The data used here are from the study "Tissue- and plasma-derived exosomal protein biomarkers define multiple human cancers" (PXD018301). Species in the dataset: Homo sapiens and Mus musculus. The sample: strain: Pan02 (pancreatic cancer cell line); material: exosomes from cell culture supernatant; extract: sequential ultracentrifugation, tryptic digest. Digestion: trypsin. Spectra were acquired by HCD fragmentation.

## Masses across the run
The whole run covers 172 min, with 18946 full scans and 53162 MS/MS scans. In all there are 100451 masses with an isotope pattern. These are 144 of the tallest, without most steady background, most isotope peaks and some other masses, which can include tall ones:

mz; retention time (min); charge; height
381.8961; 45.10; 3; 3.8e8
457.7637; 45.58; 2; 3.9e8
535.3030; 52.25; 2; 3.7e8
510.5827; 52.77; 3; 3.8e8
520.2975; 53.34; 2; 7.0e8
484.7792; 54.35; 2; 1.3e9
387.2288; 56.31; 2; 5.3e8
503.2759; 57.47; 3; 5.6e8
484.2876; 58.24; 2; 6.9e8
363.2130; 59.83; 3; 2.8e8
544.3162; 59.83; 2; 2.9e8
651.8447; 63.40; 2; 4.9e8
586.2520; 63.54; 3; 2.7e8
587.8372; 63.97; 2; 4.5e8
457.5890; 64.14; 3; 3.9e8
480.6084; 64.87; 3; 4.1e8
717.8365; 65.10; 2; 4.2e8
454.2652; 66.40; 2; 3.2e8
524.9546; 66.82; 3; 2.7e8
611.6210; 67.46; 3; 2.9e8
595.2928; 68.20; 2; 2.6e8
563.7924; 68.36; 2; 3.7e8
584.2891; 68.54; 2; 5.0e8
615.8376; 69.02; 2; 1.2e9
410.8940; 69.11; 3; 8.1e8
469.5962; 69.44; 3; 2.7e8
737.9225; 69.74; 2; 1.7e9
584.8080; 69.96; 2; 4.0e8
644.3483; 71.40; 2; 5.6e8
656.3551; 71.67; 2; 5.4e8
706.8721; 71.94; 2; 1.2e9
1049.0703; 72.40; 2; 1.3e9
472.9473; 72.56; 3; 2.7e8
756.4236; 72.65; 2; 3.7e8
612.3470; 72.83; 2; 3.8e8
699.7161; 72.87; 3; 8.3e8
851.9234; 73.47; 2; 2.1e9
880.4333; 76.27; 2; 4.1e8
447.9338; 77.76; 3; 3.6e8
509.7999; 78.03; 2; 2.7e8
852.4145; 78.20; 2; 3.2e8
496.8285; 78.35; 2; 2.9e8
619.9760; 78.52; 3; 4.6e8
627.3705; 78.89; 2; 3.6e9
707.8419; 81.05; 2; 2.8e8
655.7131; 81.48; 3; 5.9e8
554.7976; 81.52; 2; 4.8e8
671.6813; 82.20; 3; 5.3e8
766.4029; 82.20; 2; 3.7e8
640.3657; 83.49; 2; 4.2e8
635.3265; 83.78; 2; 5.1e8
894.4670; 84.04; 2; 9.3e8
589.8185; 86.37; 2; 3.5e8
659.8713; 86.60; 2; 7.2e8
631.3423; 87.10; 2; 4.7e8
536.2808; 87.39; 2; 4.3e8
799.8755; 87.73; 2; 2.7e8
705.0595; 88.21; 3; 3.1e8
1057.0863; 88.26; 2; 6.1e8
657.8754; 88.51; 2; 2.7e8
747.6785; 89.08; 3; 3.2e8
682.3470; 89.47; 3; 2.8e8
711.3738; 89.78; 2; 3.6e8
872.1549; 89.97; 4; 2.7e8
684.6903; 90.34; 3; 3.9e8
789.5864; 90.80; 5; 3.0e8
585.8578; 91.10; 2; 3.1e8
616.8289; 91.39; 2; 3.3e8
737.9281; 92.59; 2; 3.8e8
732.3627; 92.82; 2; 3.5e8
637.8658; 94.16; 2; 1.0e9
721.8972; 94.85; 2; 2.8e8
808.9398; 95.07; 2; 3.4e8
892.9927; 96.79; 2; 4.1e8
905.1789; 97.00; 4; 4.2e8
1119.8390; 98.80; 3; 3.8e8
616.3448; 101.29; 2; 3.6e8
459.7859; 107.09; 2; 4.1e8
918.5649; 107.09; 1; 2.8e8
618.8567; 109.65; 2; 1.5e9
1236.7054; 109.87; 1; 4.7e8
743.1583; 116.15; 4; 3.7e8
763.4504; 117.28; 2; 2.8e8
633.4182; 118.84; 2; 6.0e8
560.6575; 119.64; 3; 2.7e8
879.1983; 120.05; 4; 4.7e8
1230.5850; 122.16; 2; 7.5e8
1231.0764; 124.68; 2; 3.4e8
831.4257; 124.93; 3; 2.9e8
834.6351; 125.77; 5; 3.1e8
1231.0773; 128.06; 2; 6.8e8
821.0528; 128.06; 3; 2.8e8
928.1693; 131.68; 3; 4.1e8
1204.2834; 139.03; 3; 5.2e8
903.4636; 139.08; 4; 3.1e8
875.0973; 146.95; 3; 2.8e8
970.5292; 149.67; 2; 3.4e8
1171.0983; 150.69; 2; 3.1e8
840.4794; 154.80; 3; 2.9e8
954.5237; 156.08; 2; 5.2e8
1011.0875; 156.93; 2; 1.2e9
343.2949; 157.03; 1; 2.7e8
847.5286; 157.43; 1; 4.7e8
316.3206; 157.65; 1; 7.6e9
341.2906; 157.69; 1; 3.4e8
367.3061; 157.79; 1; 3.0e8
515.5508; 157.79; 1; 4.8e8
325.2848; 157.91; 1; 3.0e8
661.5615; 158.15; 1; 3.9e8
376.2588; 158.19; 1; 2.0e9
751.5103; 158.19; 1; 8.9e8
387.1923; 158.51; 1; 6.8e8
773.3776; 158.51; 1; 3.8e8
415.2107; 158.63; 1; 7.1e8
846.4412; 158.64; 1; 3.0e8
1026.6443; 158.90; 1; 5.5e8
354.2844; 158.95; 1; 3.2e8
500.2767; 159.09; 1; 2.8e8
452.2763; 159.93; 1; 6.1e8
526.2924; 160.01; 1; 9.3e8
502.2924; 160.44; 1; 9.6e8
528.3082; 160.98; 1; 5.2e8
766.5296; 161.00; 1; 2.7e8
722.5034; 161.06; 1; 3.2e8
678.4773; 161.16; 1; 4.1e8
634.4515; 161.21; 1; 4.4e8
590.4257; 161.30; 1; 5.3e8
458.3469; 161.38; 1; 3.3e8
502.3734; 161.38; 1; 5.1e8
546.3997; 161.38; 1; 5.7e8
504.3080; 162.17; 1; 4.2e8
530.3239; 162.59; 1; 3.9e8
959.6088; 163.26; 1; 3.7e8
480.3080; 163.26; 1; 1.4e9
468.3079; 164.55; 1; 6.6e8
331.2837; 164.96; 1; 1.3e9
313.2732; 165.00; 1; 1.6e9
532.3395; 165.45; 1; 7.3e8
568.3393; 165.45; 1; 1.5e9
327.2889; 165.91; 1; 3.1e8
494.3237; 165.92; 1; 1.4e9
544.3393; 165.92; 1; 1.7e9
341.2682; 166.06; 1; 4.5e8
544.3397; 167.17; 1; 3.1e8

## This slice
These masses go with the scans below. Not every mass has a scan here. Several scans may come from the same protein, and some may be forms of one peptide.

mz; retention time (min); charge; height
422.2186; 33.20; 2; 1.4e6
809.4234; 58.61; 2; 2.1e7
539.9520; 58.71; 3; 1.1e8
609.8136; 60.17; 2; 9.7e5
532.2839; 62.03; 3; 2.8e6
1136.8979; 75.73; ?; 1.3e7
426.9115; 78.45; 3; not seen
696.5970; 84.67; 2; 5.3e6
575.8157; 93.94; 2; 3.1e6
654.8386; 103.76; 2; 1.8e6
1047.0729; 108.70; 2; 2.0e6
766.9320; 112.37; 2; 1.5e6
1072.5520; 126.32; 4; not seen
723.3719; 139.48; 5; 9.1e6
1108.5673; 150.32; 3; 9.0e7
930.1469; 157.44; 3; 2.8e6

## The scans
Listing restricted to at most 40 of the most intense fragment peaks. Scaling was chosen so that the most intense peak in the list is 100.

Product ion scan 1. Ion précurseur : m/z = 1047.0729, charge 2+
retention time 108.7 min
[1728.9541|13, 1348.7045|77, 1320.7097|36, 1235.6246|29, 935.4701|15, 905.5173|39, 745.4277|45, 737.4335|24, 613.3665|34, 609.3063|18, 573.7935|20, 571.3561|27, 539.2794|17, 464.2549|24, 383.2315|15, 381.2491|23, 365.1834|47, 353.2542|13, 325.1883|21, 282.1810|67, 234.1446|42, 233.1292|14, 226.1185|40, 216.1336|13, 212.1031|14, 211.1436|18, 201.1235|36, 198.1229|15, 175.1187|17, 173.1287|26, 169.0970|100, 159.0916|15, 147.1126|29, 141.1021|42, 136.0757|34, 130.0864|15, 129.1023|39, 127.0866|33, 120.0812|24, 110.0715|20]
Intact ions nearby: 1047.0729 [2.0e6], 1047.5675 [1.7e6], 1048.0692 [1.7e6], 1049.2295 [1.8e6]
Peaks accounted for: b13 (1348.7045); int(ALP) (282.1810); y3 (365.1834); y7 (745.4277); y2 (234.1446); y1-H2O (129.1023); a13 (1320.7097); imm. Y (136.0757); b12 (1235.6246); y1 (147.1126); y4 (464.2549); int(PALV) (381.2491); b11-H2O^2 (573.7935); b12-H2O^2 (609.3063); b10^2 (539.2794); b8 (935.4701); y1-NH3 (130.0864); y2-H2O (216.1336); b17 (1728.9541)
Assignment: RYAIC[Carbamidomethyl]SALAASALPALVMSK
Confidence: 90%
Lower-ranked matches: n/a
Source protein: Large ribosomal subunit protein uL4 (Rpl4, Q9D8E6)

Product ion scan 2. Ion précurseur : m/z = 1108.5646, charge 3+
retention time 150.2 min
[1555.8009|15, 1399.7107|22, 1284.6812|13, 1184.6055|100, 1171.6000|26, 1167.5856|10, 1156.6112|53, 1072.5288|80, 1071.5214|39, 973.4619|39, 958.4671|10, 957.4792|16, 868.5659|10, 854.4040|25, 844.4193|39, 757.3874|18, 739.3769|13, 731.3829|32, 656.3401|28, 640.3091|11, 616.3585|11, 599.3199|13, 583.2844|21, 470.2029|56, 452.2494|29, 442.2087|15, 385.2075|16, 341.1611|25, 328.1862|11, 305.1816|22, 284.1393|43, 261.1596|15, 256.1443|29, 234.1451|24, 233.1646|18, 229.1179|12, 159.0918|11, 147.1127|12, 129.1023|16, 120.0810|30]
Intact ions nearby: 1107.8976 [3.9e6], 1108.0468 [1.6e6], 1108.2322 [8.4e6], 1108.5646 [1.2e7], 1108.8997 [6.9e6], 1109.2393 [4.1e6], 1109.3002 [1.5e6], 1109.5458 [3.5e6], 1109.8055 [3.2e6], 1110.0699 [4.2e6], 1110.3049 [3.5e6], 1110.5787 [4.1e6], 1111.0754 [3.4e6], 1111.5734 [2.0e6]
Peaks accounted for: b11 (1184.6055); b10 M+1 (1072.5288); b10 (1071.5214); imm. F (120.0810); y1-H2O (129.1023); y8 (957.4792); y1 (147.1127); y10-NH3 (1167.5856)
Assignment: AFSGLESLEHLNLGENAIRSVQFDAFAKMK isolated at M+1
Confidence: 35%
Lower-ranked matches: AFSGLESLEHLNLGEN[Deamidated]AIRSVQFDAFAKMK - 10%; AFSGLESLEHLNLGENAIRSVQ[Deamidated]FDAFAKMK - 5%; AFSGLESLEHLN[Deamidated]LGENAIRSVQFDAFAKMK - 5%
The 1 Da shift has two readings: isotope or deamidation.
Source protein: Leucine-rich repeats and immunoglobulin-like domains protein 1 (Lrig1, P70193), if the peptide is right

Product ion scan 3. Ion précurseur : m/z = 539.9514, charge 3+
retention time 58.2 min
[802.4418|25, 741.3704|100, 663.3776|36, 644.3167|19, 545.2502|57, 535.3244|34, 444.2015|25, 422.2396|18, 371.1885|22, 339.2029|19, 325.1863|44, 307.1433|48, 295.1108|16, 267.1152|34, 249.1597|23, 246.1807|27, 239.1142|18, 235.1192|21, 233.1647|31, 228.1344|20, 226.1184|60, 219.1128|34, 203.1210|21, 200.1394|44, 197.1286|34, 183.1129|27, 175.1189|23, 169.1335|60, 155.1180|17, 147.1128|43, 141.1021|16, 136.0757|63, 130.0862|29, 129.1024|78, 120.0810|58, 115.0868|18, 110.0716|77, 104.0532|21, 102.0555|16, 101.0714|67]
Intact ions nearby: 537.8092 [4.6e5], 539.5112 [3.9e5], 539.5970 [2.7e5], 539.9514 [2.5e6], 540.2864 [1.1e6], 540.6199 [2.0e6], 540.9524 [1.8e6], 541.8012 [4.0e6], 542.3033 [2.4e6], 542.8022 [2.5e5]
Peaks accounted for: y6 (741.3704); y1-H2O (129.1024); imm. H (110.0716); imm. Q (101.0714); y4 (545.2502); y2 (307.1433); int(QPV) (325.1863); y1 (147.1128); b6 (663.3776); b5 (535.3244); y1-NH3 (130.0862); y3 (444.2015); y6^2 (371.1885); b3 (339.2029); y5 (644.3167); int(PQPV) (422.2396)
Assignment: LPQPVQVDPVTHC[Carbamidomethyl]K
Confidence: 99%
Lower-ranked matches: n/a
Source protein: Integrin beta-1 (Itgb1, P09055)

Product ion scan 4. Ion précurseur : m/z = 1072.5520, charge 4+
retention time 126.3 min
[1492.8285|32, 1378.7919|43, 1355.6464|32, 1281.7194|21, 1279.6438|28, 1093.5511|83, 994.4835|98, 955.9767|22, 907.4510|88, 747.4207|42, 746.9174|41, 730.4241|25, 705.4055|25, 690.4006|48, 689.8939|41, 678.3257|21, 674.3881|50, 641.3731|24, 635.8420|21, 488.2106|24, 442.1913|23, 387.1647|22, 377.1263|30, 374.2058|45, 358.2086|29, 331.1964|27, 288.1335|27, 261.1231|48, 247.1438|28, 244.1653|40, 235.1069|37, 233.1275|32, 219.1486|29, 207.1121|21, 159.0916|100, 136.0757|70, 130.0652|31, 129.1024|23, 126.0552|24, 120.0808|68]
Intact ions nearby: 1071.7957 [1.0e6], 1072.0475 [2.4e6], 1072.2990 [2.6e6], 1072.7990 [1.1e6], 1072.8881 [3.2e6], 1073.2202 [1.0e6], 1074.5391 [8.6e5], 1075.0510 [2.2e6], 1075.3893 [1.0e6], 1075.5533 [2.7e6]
Peaks accounted for: imm. W (159.0916); imm. Y (136.0757); imm. F (120.0808); b6 (730.4241); b11^2 (635.8420)
Assignment: LRPLSYPQTDVFLIC[Carbamidomethyl]FSLVSPASFEN[Deamidated]VRAKWYPEVR isolated at M+1
Confidence: 25%
Lower-ranked matches: LRPLSYPQTDVFLIC[Carbamidomethyl]FSLVSPASFENVRAKWYPEVR isolated at M+2 - 10%
The 1 Da shift has two readings: isotope or deamidation.
Source protein: Ras-related C3 botulinum toxin substrate 1 (Rac1, P63001) (or a close relative), if the peptide is right

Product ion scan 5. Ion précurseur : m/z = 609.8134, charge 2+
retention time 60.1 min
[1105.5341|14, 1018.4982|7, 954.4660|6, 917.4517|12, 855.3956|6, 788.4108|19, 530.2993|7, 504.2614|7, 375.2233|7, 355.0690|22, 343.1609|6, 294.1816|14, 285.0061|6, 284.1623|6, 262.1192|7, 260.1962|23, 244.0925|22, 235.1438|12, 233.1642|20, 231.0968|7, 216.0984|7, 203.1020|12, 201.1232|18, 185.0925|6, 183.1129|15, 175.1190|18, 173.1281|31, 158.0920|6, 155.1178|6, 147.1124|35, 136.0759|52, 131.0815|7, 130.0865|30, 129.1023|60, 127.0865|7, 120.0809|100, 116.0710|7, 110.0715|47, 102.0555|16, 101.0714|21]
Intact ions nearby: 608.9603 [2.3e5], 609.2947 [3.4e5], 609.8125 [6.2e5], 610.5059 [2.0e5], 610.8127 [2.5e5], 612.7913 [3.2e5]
Peaks accounted for: y1-H2O (129.1023); y1 (147.1124); a2 (173.1281); y1-NH3 (130.0865); y2 (260.1962); y7 (788.4108); b2 (201.1232); imm. E (102.0555); b2-H2O (183.1129); y10 (1105.5341); y8 (917.4517); y4 (504.2614); y3 (375.2233); y9 (1018.4982); b3-H2O (284.1623)
Assignment: LSTEGNLEDLK
Confidence: 99%
Lower-ranked matches: n/a
Source protein: Adhesion G protein-coupled receptor L3 (Adgrl3, Q80TS3)

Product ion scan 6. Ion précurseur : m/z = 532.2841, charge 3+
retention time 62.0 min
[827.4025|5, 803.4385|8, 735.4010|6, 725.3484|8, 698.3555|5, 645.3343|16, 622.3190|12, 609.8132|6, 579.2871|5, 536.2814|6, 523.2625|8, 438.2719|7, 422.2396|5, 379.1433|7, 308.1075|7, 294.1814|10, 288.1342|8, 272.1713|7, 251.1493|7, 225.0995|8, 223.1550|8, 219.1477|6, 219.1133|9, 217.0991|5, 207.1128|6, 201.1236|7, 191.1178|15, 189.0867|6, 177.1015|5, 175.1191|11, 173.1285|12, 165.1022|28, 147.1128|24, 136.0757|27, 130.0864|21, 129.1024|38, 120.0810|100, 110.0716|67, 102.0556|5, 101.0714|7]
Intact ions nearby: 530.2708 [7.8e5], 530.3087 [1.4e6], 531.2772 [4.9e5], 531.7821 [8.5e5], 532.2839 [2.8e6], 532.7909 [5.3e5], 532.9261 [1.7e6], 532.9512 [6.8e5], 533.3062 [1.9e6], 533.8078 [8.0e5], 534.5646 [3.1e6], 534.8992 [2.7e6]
Peaks accounted for: imm. F (120.0810); imm. H (110.0716); y1-H2O (129.1024); y1 (147.1128); y1-NH3 (130.0864); int(AF-CO) (191.1178); a2 (173.1285); y6 (622.3190); y2 (294.1814); int(AF) (219.1133); int(HI-CO) (223.1550); b5 (523.2625); int(SH) (225.0995); int(HI) (251.1493); b2 (201.1236); y7 (735.4010); imm. E (102.0556); y4 (422.2396)
Assignment: LSHNAISHIAEGAFK
Confidence: 99%
Lower-ranked matches: n/a
Source protein: Leucine-rich repeats and immunoglobulin-like domains protein 1 (Lrig1, P70193)

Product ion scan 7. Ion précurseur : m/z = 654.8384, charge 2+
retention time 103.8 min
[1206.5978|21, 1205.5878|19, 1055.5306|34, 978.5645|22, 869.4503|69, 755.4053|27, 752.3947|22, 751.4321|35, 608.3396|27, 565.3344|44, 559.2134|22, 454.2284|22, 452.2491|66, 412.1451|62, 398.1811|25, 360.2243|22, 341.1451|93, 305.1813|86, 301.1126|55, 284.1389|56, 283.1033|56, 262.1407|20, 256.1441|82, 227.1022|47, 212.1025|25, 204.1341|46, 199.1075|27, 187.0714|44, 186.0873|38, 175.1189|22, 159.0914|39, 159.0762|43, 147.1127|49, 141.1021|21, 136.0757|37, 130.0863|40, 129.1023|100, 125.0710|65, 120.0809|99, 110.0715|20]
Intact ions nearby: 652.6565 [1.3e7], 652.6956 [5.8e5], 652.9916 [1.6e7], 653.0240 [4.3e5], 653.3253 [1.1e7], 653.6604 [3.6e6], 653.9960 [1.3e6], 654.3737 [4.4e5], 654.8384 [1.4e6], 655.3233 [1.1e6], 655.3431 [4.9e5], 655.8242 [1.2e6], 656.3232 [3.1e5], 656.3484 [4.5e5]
Peaks accounted for: a2 (129.1023); imm. F (120.0809); y7 (869.4503); y1 (147.1127); y1-NH3 (130.0863); imm. W (159.0914); y8 (1055.5306); y5 (608.3396); y6 (755.4053); int(PWN) (398.1811); y3 (360.2243)
Assignment: GVPWNFTFNVK
Confidence: 99%
Lower-ranked matches: n/a
Source protein: Protein 4.1 (Epb41, P48193)

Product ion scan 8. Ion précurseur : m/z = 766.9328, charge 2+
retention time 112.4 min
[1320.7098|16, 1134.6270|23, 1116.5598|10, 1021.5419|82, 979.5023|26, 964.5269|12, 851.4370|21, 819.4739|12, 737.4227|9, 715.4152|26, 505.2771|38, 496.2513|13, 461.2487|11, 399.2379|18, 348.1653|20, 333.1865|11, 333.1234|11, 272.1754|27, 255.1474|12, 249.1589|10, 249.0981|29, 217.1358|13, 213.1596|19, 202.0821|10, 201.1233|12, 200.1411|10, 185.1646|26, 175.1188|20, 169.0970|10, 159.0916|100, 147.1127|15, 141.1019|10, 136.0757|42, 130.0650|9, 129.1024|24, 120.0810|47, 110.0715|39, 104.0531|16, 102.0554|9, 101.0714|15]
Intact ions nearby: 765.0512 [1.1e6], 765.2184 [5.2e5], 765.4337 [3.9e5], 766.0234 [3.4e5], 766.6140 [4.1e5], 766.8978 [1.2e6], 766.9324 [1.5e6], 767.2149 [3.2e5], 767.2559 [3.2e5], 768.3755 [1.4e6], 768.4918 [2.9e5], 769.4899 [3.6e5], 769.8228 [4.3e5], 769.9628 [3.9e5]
Peaks accounted for: imm. W (159.0916); y9 (1021.5419); imm. Y (136.0757); a2 (185.1646); y10 (1134.6270); y7 (851.4370); y1 (175.1188); b2 (213.1596); b3 (399.2379); y11 (1320.7098); imm. Q (101.0714); y4 (496.2513); y8 (964.5269); y3 (333.1865)
Assignment: LVWLGLNQLYSAR
Confidence: 95%
Lower-ranked matches: n/a
Source protein: Lymphocyte antigen 75 (Ly75, Q60767)

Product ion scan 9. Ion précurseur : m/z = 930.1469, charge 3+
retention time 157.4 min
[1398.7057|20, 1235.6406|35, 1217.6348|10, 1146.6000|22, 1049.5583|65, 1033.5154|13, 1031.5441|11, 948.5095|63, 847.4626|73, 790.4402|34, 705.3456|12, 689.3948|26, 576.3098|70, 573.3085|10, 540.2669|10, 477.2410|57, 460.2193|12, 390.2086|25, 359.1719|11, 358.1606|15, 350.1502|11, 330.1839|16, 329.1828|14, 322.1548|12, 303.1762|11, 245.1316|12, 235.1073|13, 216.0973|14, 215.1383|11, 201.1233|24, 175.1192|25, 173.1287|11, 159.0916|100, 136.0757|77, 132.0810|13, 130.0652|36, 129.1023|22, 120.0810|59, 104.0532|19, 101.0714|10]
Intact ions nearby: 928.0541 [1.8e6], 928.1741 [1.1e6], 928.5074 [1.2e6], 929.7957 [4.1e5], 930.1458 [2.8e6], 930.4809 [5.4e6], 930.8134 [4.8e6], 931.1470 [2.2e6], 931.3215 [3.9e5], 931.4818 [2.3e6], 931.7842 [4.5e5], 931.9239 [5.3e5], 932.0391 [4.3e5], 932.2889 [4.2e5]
Peaks accounted for: imm. W (159.0916); imm. Y (136.0757); y8 (847.4626); y5 (576.3098); y10 (1049.5583); y9 (948.5095); imm. F (120.0810); y11 (1235.6406); y7 (790.4402); y6 (689.3948); y1 (175.1192); y3 (390.2086); int(SL) (201.1233); b10 (1146.6000); y12 (1398.7057); imm. M (104.0532); b3-H2O (330.1839); int(LED) (358.1606); int(LTN) (329.1828); int(TN) (216.0973); b9 (1033.5154); b2 (235.1073); y4-NH3 (460.2193); int(YW-CO) (322.1548); int(IM) (245.1316); b6 (705.3456); y2 (303.1762); int(SL-CO) (173.1287); int(NIM) (359.1719); y10-H2O (1031.5441); int(LT) (215.1383); int(YW) (350.1502); imm. Q (101.0714); y11-H2O (1217.6348)
Assignment: FSLEDLLTNIMIYWTTGTIVSSQR
Confidence: 99%
Lower-ranked matches: n/a
Source protein: Epoxide hydrolase 1 (Ephx1, Q9D379)

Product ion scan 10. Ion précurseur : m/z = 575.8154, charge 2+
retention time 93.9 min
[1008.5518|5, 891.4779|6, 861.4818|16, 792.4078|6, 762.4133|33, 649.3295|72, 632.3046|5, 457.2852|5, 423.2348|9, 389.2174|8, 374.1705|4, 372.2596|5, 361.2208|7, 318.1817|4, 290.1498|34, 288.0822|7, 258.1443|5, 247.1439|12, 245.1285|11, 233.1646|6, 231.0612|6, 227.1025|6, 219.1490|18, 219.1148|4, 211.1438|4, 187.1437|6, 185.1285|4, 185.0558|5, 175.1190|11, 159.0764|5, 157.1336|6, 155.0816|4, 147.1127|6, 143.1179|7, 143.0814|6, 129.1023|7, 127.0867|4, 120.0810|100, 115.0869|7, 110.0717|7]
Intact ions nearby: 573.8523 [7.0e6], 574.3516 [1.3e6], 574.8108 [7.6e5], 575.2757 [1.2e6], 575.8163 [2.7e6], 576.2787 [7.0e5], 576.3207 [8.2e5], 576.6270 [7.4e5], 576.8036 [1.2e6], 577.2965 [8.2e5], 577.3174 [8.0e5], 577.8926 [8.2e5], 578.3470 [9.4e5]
Peaks accounted for: imm. F (120.0810); y5 (649.3295); b3 (290.1498); y6 (762.4133); int(FV-CO) (219.1490); y7 (861.4818); int(FV) (247.1439); y1 (175.1190); y3 (423.2348); b4 (389.2174); a2 (115.0869); a4 (361.2208); b2 (143.0814); int(PE) (227.1025); y5-NH3 (632.3046); y8 (1008.5518); int(PEF) (374.1705); int(AF) (219.1148); int(LP) (211.1438); int(AFV) (318.1817)
Assignment: AAFVLPEFTR
Confidence: 99%
Lower-ranked matches: n/a
Source protein: Spermidine synthase (Srm, Q64674)

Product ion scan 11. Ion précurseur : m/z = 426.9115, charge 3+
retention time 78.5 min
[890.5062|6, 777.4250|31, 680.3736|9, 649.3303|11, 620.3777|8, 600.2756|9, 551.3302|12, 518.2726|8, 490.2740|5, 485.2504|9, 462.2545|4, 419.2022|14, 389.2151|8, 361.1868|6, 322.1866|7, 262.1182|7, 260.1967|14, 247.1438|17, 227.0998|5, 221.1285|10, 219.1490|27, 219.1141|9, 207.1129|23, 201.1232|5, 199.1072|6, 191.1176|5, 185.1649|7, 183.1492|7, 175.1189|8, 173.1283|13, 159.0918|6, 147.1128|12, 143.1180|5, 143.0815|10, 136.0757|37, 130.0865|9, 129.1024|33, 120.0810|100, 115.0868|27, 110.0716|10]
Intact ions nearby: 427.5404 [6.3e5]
Compared with scan 10, this peptide measures about 128.10 Da heavier. Shared peaks include scan 10's b2 and b4. Shifted by that mass: that scan's y3 to 551.3302 (y4 here), y5 to 777.4250 (y6 here), y6 to 890.5062 (y7 here).
Peaks accounted for: imm. F (120.0810); y1-H2O (129.1024); y6 (777.4250); a2 (115.0868); y1 (147.1128); y4 (551.3302); b2 (143.0815); y1-NH3 (130.0865); y5 (680.3736); b4 (389.2151); y7 (890.5062)
Assignment: AAFVLPEFTRK
Confidence: 99%
Lower-ranked matches: n/a
Source protein: Spermidine synthase (Srm, Q64674)

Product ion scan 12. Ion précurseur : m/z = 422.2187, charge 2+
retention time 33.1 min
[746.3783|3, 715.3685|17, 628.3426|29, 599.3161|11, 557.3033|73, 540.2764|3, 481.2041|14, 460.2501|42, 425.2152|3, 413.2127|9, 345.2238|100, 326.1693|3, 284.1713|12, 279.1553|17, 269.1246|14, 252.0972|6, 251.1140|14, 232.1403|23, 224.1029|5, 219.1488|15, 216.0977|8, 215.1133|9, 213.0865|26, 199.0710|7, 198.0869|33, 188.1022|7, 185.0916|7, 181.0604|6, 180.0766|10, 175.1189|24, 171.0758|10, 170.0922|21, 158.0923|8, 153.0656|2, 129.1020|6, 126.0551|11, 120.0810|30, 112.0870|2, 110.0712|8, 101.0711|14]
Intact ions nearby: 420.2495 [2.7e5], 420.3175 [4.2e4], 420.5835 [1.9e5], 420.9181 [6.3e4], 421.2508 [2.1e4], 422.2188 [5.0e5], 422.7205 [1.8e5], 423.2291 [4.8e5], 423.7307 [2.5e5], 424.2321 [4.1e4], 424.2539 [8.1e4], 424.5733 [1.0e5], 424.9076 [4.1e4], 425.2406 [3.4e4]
Peaks accounted for: y5 (557.3033); y4 (460.2501); b2-H2O (198.0869); y6 (628.3426); y1 (175.1189); y5^2 (279.1553); y7 (715.3685); a1 (101.0711); b3-H2O (269.1246); p-H2O^2 (413.2127); b2 (216.0977); y1-NH3 (158.0923); int(PS) (185.0916); b2-NH3 (199.0710); a2 (188.1022); y5-NH3 (540.2764); imm. R-NH3 (112.0870)
Assignment: QSAPSPTR
Confidence: 98%
Lower-ranked matches: n/a
Source protein: Rap guanine nucleotide exchange factor 1 (RAPGEF1, Q13905, Homo sapiens)

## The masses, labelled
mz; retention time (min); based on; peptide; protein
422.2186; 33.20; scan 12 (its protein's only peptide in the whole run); QSAPSPTR; RAPGEF1 (rests on one peptide)
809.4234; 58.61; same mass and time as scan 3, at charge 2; LPQPVQVDPVTHC[Carbamidomethyl]K; Itgb1
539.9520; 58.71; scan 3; LPQPVQVDPVTHC[Carbamidomethyl]K; Itgb1
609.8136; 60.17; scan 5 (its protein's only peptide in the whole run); LSTEGNLEDLK; Adgrl3 (rests on one peptide)
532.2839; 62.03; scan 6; LSHNAISHIAEGAFK; Lrig1
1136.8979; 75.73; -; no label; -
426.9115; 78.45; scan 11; AAFVLPEFTRK; Srm
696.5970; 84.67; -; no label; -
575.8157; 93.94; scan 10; AAFVLPEFTR; Srm
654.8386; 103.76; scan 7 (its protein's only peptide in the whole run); GVPWNFTFNVK; Epb41 (rests on one peptide)
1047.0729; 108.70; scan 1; RYAIC[Carbamidomethyl]SALAASALPALVMSK; Rpl4
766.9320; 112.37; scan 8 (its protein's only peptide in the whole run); LVWLGLNQLYSAR; Ly75 (rests on one peptide)
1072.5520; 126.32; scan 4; LRPLSYPQTDVFLIC[Carbamidomethyl]FSLVSPASFEN[Deamidated]VRAKWYPEVR isolated at M+1 (only a guess); Rac1 (or a close relative), if the peptide is right
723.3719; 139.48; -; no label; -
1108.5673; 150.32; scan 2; AFSGLESLEHLNLGENAIRSVQFDAFAKMK isolated at M+1 (only a guess); Lrig1, if the peptide is right
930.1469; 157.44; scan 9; FSLEDLLTNIMIYWTTGTIVSSQR; Ephx1

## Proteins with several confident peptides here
- Scans 10 and 11: 2 peptides of Spermidine synthase (Srm, Q64674). These scans cover residues 286-296 of its 302 residues.